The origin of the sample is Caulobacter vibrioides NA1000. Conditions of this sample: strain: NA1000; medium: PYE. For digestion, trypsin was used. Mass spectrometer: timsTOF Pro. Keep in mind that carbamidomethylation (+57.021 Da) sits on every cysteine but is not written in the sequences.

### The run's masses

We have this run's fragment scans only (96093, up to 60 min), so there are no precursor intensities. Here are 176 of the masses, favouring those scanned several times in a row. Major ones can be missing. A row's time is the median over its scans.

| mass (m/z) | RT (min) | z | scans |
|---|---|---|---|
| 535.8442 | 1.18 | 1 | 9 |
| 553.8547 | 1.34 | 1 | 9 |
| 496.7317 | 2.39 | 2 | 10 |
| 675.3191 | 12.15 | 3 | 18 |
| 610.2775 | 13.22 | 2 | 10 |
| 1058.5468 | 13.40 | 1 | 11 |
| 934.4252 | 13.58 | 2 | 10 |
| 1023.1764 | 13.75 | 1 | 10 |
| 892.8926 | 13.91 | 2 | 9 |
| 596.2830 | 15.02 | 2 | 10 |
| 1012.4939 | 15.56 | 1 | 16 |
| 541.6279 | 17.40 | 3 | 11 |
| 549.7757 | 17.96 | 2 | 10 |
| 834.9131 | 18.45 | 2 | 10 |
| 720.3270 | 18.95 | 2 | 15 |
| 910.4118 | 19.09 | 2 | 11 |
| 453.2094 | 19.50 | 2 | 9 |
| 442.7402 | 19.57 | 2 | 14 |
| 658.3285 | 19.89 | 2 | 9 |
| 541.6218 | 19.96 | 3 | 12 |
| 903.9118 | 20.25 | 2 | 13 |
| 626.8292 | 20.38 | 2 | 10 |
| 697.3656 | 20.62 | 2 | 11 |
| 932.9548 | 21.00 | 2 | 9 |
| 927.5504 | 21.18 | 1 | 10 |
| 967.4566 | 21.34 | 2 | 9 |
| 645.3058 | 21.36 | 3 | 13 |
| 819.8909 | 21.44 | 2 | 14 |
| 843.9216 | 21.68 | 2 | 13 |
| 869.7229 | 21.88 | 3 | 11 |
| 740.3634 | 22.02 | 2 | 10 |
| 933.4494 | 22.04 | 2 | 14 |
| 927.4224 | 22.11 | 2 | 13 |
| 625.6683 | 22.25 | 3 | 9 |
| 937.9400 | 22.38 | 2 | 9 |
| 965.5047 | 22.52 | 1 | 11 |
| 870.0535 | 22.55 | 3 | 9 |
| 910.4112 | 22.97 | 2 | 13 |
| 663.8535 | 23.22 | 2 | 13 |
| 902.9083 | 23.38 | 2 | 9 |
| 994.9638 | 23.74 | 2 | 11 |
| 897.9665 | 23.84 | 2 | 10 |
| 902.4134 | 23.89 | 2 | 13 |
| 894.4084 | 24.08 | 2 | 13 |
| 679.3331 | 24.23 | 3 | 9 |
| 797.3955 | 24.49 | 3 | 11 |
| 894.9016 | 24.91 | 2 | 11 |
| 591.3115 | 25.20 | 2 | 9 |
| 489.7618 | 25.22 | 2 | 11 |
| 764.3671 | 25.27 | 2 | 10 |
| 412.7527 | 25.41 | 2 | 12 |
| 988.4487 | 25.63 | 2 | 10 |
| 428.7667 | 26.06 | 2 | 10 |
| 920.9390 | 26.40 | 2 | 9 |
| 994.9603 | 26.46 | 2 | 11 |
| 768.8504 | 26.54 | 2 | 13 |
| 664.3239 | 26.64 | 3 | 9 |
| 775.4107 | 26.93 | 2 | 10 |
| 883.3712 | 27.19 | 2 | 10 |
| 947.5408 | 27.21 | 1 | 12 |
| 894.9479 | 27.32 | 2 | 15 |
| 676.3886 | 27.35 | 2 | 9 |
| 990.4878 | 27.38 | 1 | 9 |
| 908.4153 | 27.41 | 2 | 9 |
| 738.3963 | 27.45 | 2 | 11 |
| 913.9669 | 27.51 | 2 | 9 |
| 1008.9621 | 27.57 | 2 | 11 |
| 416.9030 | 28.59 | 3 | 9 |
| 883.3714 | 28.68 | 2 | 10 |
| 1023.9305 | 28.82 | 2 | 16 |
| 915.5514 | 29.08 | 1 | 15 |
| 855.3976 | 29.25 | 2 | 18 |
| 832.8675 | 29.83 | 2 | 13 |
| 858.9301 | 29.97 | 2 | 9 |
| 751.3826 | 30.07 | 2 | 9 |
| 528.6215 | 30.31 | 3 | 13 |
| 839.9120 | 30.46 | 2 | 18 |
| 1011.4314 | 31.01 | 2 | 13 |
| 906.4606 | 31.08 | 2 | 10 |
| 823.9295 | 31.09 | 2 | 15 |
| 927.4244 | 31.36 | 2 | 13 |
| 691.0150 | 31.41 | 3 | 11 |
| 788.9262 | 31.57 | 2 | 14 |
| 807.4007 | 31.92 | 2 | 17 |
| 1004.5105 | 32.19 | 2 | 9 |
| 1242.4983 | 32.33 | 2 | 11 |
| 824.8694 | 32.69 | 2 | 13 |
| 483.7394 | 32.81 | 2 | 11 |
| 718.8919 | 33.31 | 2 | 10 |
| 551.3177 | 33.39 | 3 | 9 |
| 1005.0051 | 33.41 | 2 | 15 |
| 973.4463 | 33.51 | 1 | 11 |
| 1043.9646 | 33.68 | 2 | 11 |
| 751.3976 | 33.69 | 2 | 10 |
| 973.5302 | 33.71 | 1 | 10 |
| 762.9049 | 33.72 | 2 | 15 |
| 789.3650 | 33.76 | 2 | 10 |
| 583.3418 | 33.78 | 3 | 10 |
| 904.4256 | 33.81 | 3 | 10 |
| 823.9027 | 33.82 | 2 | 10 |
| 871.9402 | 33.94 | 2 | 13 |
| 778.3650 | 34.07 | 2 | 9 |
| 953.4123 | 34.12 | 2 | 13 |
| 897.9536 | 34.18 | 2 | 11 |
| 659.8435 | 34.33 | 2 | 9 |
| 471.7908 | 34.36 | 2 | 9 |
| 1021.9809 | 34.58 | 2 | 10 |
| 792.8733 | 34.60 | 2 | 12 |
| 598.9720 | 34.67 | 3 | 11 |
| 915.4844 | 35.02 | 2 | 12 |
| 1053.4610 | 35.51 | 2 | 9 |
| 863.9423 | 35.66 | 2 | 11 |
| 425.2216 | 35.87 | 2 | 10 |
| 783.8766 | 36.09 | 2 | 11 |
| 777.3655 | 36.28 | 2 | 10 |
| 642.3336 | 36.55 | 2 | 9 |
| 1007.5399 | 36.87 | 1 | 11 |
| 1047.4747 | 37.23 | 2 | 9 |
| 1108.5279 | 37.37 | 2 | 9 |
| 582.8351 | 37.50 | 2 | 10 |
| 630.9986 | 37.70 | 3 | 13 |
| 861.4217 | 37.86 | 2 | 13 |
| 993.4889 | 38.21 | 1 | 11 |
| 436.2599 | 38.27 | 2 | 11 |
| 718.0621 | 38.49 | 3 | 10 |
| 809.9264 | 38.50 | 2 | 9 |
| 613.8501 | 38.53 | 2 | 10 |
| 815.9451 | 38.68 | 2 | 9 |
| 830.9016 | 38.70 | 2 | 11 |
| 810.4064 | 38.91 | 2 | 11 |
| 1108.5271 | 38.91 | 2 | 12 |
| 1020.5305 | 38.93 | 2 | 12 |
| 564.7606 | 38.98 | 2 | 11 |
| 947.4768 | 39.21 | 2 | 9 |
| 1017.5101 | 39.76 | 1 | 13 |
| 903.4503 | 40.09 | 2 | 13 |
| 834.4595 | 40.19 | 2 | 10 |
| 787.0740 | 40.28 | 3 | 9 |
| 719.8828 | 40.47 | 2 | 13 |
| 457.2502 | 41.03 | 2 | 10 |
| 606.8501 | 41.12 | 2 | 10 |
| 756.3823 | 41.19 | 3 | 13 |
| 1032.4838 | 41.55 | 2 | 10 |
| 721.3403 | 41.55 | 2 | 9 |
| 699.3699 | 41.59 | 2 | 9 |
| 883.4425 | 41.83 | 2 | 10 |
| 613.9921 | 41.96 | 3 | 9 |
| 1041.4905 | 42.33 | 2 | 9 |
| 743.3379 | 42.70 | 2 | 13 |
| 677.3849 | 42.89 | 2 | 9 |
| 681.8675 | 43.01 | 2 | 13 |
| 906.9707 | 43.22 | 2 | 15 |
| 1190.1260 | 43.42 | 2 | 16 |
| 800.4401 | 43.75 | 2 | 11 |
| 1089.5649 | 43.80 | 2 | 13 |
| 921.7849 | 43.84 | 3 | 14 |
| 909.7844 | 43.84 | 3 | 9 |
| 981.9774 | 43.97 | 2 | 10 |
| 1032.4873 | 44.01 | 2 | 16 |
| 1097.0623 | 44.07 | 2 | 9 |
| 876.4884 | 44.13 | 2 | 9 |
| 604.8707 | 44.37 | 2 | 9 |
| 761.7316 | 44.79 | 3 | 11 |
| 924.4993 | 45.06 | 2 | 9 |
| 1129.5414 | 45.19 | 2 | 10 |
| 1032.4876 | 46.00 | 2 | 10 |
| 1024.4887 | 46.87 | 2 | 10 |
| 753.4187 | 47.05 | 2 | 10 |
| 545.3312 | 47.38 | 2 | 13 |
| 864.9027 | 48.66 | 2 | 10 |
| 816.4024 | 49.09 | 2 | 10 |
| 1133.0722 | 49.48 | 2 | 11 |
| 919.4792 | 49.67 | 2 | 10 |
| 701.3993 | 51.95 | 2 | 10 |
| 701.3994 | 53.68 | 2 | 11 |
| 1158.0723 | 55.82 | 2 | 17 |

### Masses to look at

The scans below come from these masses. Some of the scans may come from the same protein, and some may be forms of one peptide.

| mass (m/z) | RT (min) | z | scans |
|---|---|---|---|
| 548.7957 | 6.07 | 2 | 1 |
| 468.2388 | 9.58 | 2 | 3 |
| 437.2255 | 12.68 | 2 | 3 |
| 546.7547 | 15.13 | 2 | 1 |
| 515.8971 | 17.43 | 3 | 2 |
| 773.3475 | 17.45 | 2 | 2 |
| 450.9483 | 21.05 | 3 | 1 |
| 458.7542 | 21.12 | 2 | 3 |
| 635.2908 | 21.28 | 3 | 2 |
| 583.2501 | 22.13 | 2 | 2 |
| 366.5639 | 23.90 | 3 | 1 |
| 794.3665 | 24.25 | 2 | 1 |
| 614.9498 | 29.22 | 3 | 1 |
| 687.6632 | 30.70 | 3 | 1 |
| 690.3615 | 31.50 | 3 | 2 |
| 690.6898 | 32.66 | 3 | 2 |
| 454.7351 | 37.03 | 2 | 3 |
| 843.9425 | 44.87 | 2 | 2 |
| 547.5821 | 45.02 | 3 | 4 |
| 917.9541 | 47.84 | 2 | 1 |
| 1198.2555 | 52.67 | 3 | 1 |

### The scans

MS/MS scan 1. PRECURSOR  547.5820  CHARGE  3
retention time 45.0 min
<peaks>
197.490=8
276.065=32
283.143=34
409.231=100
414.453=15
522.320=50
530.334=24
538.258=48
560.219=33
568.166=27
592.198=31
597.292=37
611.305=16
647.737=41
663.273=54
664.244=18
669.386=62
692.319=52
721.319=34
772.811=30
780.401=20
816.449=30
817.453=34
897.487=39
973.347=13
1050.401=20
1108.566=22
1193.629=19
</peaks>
Candidate peptides:
  AWCDEYFFLPHR - almost certain
Protein: Oxygen-dependent coproporphyrinogen-III oxidase (hemF, B8GZX1)
Peak labels:
409.231 → y3
522.320 → y4
669.386 → y5
816.449 → y6
1108.566 → y8
692.319 → y10^2

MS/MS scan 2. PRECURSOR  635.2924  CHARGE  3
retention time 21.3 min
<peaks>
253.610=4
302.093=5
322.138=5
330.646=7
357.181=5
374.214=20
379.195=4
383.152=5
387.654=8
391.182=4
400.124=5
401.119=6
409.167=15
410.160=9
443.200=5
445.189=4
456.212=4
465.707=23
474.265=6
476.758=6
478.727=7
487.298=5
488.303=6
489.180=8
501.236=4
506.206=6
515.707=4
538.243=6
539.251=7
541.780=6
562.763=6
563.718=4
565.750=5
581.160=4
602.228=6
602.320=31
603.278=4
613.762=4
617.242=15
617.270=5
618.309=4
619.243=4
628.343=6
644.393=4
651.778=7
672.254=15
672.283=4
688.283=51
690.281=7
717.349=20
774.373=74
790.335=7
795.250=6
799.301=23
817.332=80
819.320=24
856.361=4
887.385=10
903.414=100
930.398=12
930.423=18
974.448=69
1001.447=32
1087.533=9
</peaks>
Candidate peptides:
  CRGDQAEIAEGDDIAAGR - almost certain
Protein: Anthranilate synthase component 1 (trpE, A0A0H3C9J6)
Peak labels:
374.214 → y4
487.298 → y5
602.320 → y6
717.349 → y7
774.373 → y8
903.414 → y9
974.448 → y10
1087.533 → y11
489.180 → b4
617.242 → b5
688.283 → b6
817.332 → b7
409.167 → b7^2
930.398 → b8
465.707 → b8^2
1001.447 → b9
501.236 → b9^2
565.750 → b10^2
651.778 → b12^2
357.181 → y4-NH3
443.200 → y9-H2O^2
478.727 → y10-H2O^2
799.301 → b7-H2O
856.361 → b17-H2O^2

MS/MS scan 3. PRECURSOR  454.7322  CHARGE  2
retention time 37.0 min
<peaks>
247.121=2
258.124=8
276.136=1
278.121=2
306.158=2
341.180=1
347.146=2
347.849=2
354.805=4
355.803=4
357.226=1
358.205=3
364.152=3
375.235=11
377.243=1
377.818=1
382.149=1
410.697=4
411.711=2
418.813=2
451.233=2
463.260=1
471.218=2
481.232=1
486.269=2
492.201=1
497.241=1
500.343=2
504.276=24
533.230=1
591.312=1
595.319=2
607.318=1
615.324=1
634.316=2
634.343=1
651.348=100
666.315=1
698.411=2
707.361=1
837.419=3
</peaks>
Candidate peptides:
  AWFESLR - almost certain
Protein: Oxygen-dependent coproporphyrinogen-III oxidase (hemF, B8GZX1)
Peak labels:
375.235 → y3
504.276 → y4
651.348 → y5
837.419 → y6
258.124 → b2
357.226 → y3-H2O
358.205 → y3-NH3
486.269 → y4-H2O
634.316 → y5-NH3
410.697 → y6-NH3^2
364.152 → FES internal

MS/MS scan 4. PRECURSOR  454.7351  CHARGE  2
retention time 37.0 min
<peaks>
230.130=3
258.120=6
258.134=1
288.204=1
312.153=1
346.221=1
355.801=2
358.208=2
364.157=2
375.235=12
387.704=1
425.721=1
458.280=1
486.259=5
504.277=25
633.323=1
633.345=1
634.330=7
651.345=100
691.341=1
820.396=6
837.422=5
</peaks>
Same precursor as scan 3 and at about the same time. Recurring here: that scan's b2, y3, y4, y5 and y6.
Candidate peptides:
  AWFESLR - almost certain
Protein: Oxygen-dependent coproporphyrinogen-III oxidase (hemF, B8GZX1)
Peak labels:
288.204 → y2
375.235 → y3
504.277 → y4
651.345 → y5
837.422 → y6
258.120 → b2
358.208 → y3-NH3
486.259 → y4-H2O
820.396 → y6-NH3
230.130 → a2

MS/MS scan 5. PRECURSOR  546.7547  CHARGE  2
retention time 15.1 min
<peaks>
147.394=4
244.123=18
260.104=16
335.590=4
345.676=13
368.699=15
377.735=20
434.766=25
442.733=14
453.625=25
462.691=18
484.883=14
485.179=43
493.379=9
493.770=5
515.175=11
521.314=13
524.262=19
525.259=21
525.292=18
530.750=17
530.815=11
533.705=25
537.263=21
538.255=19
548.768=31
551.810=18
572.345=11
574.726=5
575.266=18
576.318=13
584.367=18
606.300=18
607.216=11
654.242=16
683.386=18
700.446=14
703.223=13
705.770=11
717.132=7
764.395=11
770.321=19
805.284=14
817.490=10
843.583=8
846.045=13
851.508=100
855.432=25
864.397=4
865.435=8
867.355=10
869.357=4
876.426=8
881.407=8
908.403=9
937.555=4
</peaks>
Candidate peptides: none found

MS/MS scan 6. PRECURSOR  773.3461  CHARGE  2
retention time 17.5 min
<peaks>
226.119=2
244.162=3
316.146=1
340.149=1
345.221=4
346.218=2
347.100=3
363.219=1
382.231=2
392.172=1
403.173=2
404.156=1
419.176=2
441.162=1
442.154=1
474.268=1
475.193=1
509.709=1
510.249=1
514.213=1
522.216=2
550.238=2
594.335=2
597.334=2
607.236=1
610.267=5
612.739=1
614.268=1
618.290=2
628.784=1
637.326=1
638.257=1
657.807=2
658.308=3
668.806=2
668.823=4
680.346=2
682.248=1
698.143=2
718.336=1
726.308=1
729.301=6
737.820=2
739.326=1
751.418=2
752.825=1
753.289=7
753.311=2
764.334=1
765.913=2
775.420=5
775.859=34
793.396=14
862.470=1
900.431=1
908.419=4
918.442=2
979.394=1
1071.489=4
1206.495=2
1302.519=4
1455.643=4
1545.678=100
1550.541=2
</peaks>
Candidate peptides:
  ACDKYDPEWHPK - almost certain
Protein: Oxygen-dependent coproporphyrinogen-III oxidase (hemF, B8GZX1)
Peak labels:
244.162 → y2
793.396 → y6
908.419 → y7
1071.489 → y8
657.807 → y10^2
737.820 → y11^2
347.100 → b3
475.193 → b4
638.257 → b5
753.289 → b6
979.394 → b8
1302.519 → b10
729.301 → y11-NH3^2
610.267 → a5
764.334 → p-H2O^2
1545.678 → p

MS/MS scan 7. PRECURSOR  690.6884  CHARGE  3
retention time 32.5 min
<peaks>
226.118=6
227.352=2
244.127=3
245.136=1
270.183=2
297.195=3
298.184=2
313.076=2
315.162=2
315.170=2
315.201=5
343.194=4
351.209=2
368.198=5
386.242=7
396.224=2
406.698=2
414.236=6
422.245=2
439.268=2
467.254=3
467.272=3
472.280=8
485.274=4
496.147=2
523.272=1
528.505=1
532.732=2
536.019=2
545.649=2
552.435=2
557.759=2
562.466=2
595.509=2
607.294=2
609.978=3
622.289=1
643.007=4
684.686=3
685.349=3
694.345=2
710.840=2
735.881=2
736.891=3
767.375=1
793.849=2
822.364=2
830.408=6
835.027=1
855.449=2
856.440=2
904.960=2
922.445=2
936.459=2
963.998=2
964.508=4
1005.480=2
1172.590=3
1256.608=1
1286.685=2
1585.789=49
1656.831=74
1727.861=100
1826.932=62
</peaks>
Candidate peptides:
  GSVVAAN(+0.98)GQLHEISAYPVEK - highly likely
Protein: Fructokinase (CCNA_03849, A0A0H3CE85)
Peak labels:
472.280 → y4
1172.590 → y10
735.881 → y13^2
1585.789 → y14
1656.831 → y15
1727.861 → y16
1826.932 → y17
244.127 → b3
343.194 → b4
414.236 → b5
485.274 → b6
904.960 → y17-H2O^2
226.118 → b3-H2O
396.224 → b5-H2O
467.254 → b6-H2O
767.375 → b9-H2O
315.201 → a4
386.242 → a5
684.686 → p-H2O^3
270.183 → VVA internal

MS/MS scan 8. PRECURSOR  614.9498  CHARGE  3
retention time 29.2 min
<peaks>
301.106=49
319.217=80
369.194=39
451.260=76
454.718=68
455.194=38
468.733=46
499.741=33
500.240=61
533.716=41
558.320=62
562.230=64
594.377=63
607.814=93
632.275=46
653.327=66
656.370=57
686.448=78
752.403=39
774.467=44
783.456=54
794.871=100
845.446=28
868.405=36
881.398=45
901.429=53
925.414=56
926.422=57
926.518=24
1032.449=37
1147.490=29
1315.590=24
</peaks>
Candidate peptides:
  AWDRPAGGGGVMGMMHGR - highly likely
Protein: Oxygen-dependent coproporphyrinogen-III oxidase (hemF, B8GZX1)
Peak labels:
369.194 → y3
500.240 → y4
1032.449 → y10
868.405 → b9
925.414 → b10
926.422 → b10 M+1

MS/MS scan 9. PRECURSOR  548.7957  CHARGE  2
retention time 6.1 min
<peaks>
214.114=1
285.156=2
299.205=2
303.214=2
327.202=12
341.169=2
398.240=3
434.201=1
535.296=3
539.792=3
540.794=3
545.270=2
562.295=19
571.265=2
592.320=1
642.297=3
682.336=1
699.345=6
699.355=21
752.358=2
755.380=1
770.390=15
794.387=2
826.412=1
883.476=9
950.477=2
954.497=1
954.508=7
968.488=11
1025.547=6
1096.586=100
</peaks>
Candidate peptides:
  AAALAHGSDRK - almost certain
Protein: Fructokinase (CCNA_03849, A0A0H3CE85)
Peak labels:
303.214 → y2
562.295 → y5
699.355 → y6
770.390 → y7
883.476 → y8
954.508 → y9
1025.547 → y10
327.202 → b4
398.240 → b5
535.296 → b6
592.320 → b7
794.387 → b9
950.477 → b10
545.270 → y5-NH3
299.205 → a4
539.792 → p-H2O^2
1096.586 → p

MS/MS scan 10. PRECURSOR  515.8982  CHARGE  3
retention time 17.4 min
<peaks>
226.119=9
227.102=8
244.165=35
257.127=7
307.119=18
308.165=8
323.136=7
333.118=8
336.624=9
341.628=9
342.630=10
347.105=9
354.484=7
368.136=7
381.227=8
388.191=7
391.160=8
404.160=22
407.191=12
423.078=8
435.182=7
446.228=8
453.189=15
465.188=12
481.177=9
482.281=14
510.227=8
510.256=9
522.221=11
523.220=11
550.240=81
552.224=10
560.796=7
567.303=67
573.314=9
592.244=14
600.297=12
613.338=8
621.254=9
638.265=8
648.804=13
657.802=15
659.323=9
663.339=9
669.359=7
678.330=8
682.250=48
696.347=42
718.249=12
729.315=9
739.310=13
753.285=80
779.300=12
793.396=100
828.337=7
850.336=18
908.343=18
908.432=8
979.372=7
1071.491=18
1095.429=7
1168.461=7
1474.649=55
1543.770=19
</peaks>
Same neutral mass as scan 6, in a different charge state and at about the same time. Shared peaks include that scan's b5, b6, b8, y2, y6, y7, y8 and y10^2.
Candidate peptides:
  ACDKYDPEWHPK - almost certain
Protein: Oxygen-dependent coproporphyrinogen-III oxidase (hemF, B8GZX1)
Peak labels:
244.165 → y2
381.227 → y3
567.303 → y4
696.347 → y5
793.396 → y6
908.432 → y7
1071.491 → y8
600.297 → y9^2
657.802 → y10^2
1474.649 → y11
347.105 → b3
638.265 → b5
753.285 → b6
850.336 → b7
979.372 → b8
678.330 → y5-H2O
388.191 → y6-H2O^2
648.804 → y10-H2O^2
729.315 → y11-NH3^2
368.136 → b6-H2O^2
510.227 → p-NH3^3
227.102 → PE internal
404.160 → CDK internal
407.191 → DKY internal
453.189 → EWH internal
522.221 → DKYD internal
550.240 → PEWH internal

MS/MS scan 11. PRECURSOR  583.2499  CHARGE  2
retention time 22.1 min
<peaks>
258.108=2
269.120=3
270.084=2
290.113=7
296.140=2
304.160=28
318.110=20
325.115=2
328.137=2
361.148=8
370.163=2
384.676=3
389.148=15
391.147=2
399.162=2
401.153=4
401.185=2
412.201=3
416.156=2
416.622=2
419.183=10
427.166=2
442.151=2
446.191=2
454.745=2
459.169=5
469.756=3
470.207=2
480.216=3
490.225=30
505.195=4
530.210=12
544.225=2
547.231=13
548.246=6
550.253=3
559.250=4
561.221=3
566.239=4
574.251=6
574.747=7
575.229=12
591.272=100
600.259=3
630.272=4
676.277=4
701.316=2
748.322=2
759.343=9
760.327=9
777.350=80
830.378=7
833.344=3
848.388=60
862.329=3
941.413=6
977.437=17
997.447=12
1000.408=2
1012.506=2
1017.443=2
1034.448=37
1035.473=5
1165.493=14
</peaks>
Candidate peptides:
  MGEAWTADER - almost certain
Protein: Oxygen-dependent coproporphyrinogen-III oxidase (hemF, B8GZX1)
Peak labels:
304.160 → y2
419.183 → y3
490.225 → y4
591.272 → y5
296.140 → y5^2
777.350 → y6
848.388 → y7
977.437 → y8
1034.448 → y9
318.110 → b3
389.148 → b4
575.229 → b5
676.277 → b6
862.329 → b8
759.343 → y6-H2O
760.327 → y6-NH3
830.378 → y7-H2O
480.216 → y8-H2O^2
290.113 → a3
547.231 → a5
574.251 → p-H2O^2
1165.493 → p
258.108 → GEA internal
574.747 → p-H2O^2 M+1

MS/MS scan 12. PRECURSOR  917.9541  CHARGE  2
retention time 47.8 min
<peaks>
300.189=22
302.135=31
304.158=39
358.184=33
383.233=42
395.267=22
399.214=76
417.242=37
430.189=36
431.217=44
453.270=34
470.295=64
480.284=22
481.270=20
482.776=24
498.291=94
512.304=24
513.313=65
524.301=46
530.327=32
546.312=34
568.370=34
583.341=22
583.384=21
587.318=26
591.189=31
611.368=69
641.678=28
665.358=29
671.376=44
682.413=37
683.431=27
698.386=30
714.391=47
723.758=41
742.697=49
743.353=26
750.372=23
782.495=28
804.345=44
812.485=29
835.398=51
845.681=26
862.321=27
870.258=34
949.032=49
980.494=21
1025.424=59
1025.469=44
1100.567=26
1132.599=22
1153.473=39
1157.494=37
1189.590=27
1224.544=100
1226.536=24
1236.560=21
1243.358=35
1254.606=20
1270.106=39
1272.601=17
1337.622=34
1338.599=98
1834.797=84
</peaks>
Candidate peptides:
  AIVDVIAQCDDAFLER - highly likely
Protein: Fructokinase (CCNA_03849, A0A0H3CE85)
Peak labels:
304.158 → y2
417.242 → y3
750.372 → y6
1025.424 → y8
1153.473 → y9
1224.544 → y10
1337.622 → y11
399.214 → b4
498.291 → b5
611.368 → b6
682.413 → b7
546.312 → y4-H2O
480.284 → b5-H2O
470.295 → a5

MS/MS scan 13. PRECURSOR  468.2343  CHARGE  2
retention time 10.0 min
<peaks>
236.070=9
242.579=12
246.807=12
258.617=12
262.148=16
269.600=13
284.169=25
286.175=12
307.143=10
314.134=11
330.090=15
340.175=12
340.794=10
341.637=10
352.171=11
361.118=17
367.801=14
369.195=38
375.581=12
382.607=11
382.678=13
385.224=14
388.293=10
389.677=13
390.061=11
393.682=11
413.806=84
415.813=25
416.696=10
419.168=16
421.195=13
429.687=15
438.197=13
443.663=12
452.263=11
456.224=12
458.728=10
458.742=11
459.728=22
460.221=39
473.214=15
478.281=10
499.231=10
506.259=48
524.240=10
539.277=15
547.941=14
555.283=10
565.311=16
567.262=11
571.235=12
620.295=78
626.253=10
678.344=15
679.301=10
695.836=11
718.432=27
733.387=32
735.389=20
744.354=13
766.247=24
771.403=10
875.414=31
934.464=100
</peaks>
Candidate peptides:
  AMLNHHGR - highly likely
Protein: Anthranilate synthase component 1 (trpE, A0A0H3C9J6)
Peak labels:
369.195 → y3
506.259 → y4
620.295 → y5
733.387 → y6
567.262 → b5
352.171 → y3-NH3
459.728 → p-NH3^2

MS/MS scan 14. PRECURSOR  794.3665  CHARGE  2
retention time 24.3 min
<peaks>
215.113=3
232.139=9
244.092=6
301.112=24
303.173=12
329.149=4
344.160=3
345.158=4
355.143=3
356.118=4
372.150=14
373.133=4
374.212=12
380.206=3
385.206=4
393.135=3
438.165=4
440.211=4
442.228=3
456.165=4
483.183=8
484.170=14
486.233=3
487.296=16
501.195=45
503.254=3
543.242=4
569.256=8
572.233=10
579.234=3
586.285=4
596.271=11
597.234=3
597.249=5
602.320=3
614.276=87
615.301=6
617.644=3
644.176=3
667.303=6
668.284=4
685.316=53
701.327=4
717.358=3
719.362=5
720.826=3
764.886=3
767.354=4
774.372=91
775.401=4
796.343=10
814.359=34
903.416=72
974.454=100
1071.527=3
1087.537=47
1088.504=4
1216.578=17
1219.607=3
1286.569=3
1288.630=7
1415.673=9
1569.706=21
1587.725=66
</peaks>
Relative to scan 2, the neutral mass is about 316.14 Da lighter. The peaks in common include scan 2's y4, y5, y6, y7, y8, y9, y10 and y11. Shifted by that mass: scan 2's b5 to 301.112 (b3 here), b6 to 372.150 (b4 here), b7 to 501.195 (b5 here), b8 to 614.276 (b6 here), b9 to 685.316 (b7 here).
Candidate peptides:
  GDQAEIAEGDDIAAGR - almost certain
Protein: Anthranilate synthase component 1 (trpE, A0A0H3C9J6)
Peak labels:
232.139 → y2
303.173 → y3
374.212 → y4
487.296 → y5
602.320 → y6
717.358 → y7
774.372 → y8
903.416 → y9
974.454 → y10
1087.537 → y11
1216.578 → y12
1415.673 → y14
301.112 → b3
372.150 → b4
501.195 → b5
614.276 → b6
685.316 → b7
814.359 → b8
215.113 → y2-NH3
483.183 → b5-H2O
484.170 → b5-NH3
596.271 → b6-H2O
597.249 → b6-NH3
667.303 → b7-H2O
668.284 → b7-NH3
796.343 → b8-H2O
586.285 → a6
1587.725 → p
244.092 → DQ internal
373.133 → AEGD internal
385.206 → AEIA internal
442.228 → QAEI internal

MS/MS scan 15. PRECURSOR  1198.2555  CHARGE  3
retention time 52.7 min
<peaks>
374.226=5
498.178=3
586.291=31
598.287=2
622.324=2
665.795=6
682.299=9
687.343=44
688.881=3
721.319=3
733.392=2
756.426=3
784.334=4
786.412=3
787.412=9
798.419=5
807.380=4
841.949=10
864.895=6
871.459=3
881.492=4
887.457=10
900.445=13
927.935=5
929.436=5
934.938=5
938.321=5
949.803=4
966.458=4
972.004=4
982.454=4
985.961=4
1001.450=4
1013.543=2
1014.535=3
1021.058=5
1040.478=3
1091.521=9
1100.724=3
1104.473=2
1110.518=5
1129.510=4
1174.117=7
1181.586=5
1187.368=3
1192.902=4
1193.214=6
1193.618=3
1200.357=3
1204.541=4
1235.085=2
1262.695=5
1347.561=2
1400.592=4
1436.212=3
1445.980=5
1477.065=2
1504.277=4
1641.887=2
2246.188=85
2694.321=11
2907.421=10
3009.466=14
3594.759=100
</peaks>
Candidate peptides:
  HDMNAIGCVFTTPPLAEGPATAQSLINVTPDAQR - highly likely
Protein: Fructokinase (CCNA_03849, A0A0H3CE85)
Peak labels:
586.291 → y5
687.343 → y6
786.412 → y7
900.445 → y8
1013.543 → y9
2246.188 → y22
1174.117 → y23^2
498.178 → b4
682.299 → b6
1347.561 → b12
927.935 → b17^2
1040.478 → b20^2
1504.277 → y29-NH3^2
721.319 → b7-H2O

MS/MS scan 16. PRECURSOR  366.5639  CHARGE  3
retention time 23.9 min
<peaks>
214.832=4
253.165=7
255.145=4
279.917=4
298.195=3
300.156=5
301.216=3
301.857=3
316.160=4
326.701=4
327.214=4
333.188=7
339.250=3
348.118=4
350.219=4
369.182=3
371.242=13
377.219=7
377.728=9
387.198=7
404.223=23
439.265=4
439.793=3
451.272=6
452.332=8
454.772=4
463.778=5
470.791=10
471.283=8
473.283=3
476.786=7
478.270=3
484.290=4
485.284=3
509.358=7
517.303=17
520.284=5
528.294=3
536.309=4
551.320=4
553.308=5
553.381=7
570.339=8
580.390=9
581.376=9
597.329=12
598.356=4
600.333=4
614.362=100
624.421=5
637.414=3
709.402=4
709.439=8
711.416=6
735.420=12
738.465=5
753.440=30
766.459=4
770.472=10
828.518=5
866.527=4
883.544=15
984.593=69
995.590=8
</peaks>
Candidate peptides:
  ITIRPIAGTR - almost certain
Protein: Anthranilate synthase component 1 (trpE, A0A0H3C9J6)
Peak labels:
333.188 → y3
404.223 → y4
517.303 → y5
614.362 → y6
883.544 → y8
984.593 → y9
581.376 → b5
316.160 → y3-NH3
387.198 → y4-NH3
597.329 → y6-NH3
753.440 → y7-NH3
377.219 → y7-NH3^2
866.527 → y8-NH3
484.290 → y9-NH3^2
553.381 → a5
371.242 → TIR internal

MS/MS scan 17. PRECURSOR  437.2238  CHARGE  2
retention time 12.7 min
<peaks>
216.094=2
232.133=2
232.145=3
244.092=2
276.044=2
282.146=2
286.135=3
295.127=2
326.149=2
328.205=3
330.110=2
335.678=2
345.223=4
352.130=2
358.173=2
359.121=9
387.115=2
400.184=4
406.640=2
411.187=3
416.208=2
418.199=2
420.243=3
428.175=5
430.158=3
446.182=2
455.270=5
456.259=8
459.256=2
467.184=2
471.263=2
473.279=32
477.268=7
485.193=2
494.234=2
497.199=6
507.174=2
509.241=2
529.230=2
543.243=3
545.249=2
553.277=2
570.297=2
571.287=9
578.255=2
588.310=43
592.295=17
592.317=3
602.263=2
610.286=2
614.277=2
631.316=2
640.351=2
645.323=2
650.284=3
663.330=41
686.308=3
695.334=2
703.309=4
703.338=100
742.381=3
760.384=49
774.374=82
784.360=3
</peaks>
Candidate peptides:
  VADDQLGR - almost certain
Protein: Fructokinase (CCNA_03849, A0A0H3CE85)
Peak labels:
232.145 → y2
345.223 → y3
473.279 → y4
588.310 → y5
703.338 → y6
774.374 → y7
286.135 → b3
529.230 → b5
455.270 → y4-H2O
456.259 → y4-NH3
570.297 → y5-H2O
571.287 → y5-NH3
686.308 → y6-NH3
244.092 → DQ internal
359.121 → DDQ internal
430.158 → ADDQ internal

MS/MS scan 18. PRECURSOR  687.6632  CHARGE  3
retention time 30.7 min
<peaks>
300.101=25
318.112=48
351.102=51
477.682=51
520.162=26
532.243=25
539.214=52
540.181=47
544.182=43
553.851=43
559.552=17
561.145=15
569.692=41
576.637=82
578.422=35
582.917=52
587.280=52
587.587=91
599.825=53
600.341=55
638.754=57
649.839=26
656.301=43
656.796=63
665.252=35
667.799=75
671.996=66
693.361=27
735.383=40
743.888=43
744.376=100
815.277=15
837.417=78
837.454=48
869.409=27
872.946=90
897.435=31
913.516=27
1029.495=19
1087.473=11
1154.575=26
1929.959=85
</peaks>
Compared with scan 11, this peptide measures about 895.48 Da heavier. Recurring here: scan 11's b3. Moved by the same mass, divided by the ion's charge: that scan's y5^2 to 743.888 (y12^2 here), y9 to 1929.959 (y16 here).
Candidate peptides:
  MGEAWTADEREQQLIQR - more likely than not
Protein: Oxygen-dependent coproporphyrinogen-III oxidase (hemF, B8GZX1), if the peptide is right
Peak labels:
693.361 → y11^2
743.888 → y12^2
1929.959 → y16
318.112 → b3
735.383 → y12-NH3^2
300.101 → b3-H2O

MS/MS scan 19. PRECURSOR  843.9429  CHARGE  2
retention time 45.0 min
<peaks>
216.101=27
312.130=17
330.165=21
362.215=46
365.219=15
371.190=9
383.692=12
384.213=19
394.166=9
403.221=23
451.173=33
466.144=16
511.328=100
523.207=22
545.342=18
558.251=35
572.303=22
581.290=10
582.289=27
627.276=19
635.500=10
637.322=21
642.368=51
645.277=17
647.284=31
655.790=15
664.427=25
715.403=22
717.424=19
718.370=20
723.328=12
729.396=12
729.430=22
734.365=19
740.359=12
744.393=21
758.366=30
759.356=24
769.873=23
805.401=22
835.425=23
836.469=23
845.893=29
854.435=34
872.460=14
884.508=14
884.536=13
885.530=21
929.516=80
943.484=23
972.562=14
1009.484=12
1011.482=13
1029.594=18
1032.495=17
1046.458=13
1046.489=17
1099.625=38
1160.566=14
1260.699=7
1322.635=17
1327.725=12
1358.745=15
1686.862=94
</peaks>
Candidate peptides:
  TGGNVESILSSMPPAVK - highly likely
Protein: Oxygen-dependent coproporphyrinogen-III oxidase (hemF, B8GZX1)
Peak labels:
511.328 → y5
642.368 → y6
729.396 → y7
929.516 → y9
216.101 → b3
558.251 → b6
645.277 → b7
758.366 → b8
312.130 → b4-H2O
627.276 → b7-H2O
740.359 → b8-H2O
854.435 → b9-NH3
835.425 → p-NH3^2
330.165 → ESI internal
365.219 → PPAV internal

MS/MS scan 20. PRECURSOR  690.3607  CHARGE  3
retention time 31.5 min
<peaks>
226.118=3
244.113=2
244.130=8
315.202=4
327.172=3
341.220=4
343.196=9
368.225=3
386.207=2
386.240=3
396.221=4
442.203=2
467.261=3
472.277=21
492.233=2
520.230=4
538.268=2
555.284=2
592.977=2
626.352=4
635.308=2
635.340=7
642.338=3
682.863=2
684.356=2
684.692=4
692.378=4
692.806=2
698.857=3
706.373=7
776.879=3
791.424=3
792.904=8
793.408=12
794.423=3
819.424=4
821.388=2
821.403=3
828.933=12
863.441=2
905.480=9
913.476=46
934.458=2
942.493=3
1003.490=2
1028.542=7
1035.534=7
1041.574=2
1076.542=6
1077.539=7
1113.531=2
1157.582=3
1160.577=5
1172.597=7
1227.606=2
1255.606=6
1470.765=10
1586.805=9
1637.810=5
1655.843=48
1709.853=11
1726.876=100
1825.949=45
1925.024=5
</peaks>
Compared with scan 7, the neutral mass is about 0.98 Da lighter. Recurring here: scan 7's b3, b4, y4 and y10. Moved by the same mass: scan 7's y15 to 1655.843, y16 to 1726.876, y17 to 1825.949.
Candidate peptides:
  GSVVAANGQLHEISAYPVEK - almost certain
Protein: Fructokinase (CCNA_03849, A0A0H3CE85)
Peak labels:
472.277 → y4
635.340 → y5
706.373 → y6
793.408 → y7
1035.534 → y9
1172.597 → y10
1470.765 → y13
792.904 → y14^2
1655.843 → y15
1726.876 → y16
1825.949 → y17
913.476 → y17^2
1925.024 → y18
642.338 → y18^3
244.130 → b3
343.196 → b4
698.857 → y12-NH3^2
1637.810 → y15-H2O
819.424 → y15-H2O^2
1709.853 → y16-NH3
226.118 → b3-H2O
396.221 → b5-H2O
467.261 → b6-H2O
315.202 → a4
684.356 → p-H2O^3
684.692 → p-NH3^3
341.220 → VVAA internal

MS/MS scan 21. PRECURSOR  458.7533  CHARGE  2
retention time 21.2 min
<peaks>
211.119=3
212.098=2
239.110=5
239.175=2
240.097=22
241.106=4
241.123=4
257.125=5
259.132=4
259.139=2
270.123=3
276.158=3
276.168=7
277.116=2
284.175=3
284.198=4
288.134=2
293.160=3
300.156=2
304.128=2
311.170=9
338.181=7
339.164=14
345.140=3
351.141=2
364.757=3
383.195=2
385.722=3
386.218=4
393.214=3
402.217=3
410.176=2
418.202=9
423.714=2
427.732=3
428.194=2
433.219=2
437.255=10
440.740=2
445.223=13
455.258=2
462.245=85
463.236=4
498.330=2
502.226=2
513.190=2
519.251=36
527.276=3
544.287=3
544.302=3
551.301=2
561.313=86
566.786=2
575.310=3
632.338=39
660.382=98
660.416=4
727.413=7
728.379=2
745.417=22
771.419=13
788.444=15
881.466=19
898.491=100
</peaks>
Candidate peptides:
  QQVVWTR - almost certain
Protein: Anthranilate synthase component 1 (trpE, A0A0H3C9J6)
Peak labels:
276.168 → y2
462.245 → y3
561.313 → y4
660.382 → y5
788.444 → y6
257.125 → b2
455.258 → b4
259.139 → y2-NH3
445.223 → y3-NH3
544.287 → y4-NH3
771.419 → y6-NH3
385.722 → y6-H2O^2
239.110 → b2-H2O
240.097 → b2-NH3
338.181 → b3-H2O
339.164 → b3-NH3
437.255 → b4-H2O
270.123 → WT-H2O internal
288.134 → WT internal

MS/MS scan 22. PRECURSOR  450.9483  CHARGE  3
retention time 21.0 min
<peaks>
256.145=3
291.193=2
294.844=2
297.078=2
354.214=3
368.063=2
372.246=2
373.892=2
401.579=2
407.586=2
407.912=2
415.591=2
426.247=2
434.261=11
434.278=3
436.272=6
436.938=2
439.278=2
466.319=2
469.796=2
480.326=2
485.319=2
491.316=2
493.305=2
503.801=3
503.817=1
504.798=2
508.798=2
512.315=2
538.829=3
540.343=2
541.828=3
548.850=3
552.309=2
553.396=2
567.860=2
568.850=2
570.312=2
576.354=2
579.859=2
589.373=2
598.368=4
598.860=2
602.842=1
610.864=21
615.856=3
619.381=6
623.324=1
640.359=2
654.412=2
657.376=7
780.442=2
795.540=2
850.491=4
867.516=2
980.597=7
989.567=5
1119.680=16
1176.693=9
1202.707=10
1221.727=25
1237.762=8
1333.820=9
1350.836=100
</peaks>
Against scan 16, this peptide measures about 253.15 Da heavier. Shifted by that mass: that scan's y4 to 657.376 (y6 here), y6 to 867.516 (y8 here), y9 to 1237.762 (y11 here).
Candidate peptides:
  ITIRPIAGTRPR - almost certain
Protein: Anthranilate synthase component 1 (trpE, A0A0H3C9J6)
Peak labels:
657.376 → y6
867.516 → y8
434.261 → y8^2
512.315 → y9^2
568.850 → y10^2
1237.762 → y11
619.381 → y11^2
291.193 → b5^2
540.343 → b10^2
640.359 → y6-NH3
850.491 → y8-NH3
503.801 → y9-NH3^2
1119.680 → y10-NH3
610.864 → y11-NH3^2
466.319 → b4-H2O
579.859 → b11-H2O^2
1350.836 → p

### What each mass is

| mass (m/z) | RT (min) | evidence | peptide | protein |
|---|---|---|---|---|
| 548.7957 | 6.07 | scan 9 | AAALAHGSDRK | Fructokinase (A0A0H3CE85) |
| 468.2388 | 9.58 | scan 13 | AMLNHHGR | trpE |
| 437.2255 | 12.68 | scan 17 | VADDQLGR | Fructokinase (A0A0H3CE85) |
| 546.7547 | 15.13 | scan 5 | unassigned | - |
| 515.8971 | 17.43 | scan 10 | ACDKYDPEWHPK | hemF |
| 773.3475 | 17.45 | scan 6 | ACDKYDPEWHPK | hemF |
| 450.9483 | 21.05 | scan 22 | ITIRPIAGTRPR | trpE |
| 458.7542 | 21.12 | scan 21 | QQVVWTR | trpE |
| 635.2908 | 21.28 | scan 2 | CRGDQAEIAEGDDIAAGR | trpE |
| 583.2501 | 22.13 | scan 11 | MGEAWTADER | hemF |
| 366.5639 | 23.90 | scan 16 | ITIRPIAGTR | trpE |
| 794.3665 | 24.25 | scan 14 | GDQAEIAEGDDIAAGR | trpE |
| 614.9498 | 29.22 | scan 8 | AWDRPAGGGGVMGMMHGR | hemF |
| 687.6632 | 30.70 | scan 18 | MGEAWTADEREQQLIQR (uncertain) | hemF, if the peptide is right |
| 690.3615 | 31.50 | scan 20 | GSVVAANGQLHEISAYPVEK | Fructokinase (A0A0H3CE85) |
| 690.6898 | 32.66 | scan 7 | GSVVAAN(+0.98)GQLHEISAYPVEK | Fructokinase (A0A0H3CE85) |
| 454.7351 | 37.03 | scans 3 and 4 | AWFESLR | hemF |
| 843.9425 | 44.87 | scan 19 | TGGNVESILSSMPPAVK | hemF |
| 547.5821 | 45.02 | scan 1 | AWCDEYFFLPHR | hemF |
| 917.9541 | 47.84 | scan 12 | AIVDVIAQCDDAFLER | Fructokinase (A0A0H3CE85) |
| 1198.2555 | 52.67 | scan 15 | HDMNAIGCVFTTPPLAEGPATAQSLINVTPDAQR | Fructokinase (A0A0H3CE85) |

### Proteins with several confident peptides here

- Scans 1, 3, 4, 6, 8, 10, 11 and 19: 6 peptides of Oxygen-dependent coproporphyrinogen-III oxidase (hemF, B8GZX1). These scans cover residues 16-22, 52-69, 166-177, 180-191, 236-245 and 272-288 of its 290 residues. Scan 18 may belong here too.
- Scans 2, 13, 14, 16, 21 and 22: 6 peptides of Anthranilate synthase component 1 (trpE, A0A0H3C9J6). These scans cover residues 19-25, 75-92, 306-317 and 356-363 of its 513 residues.
- Scans 7, 9, 12, 15, 17 and 20: 5 peptides of Fructokinase (CCNA_03849, A0A0H3CE85). These scans cover residues 13-28, 82-89, 93-126, 173-183 and 250-269 of its 329 residues.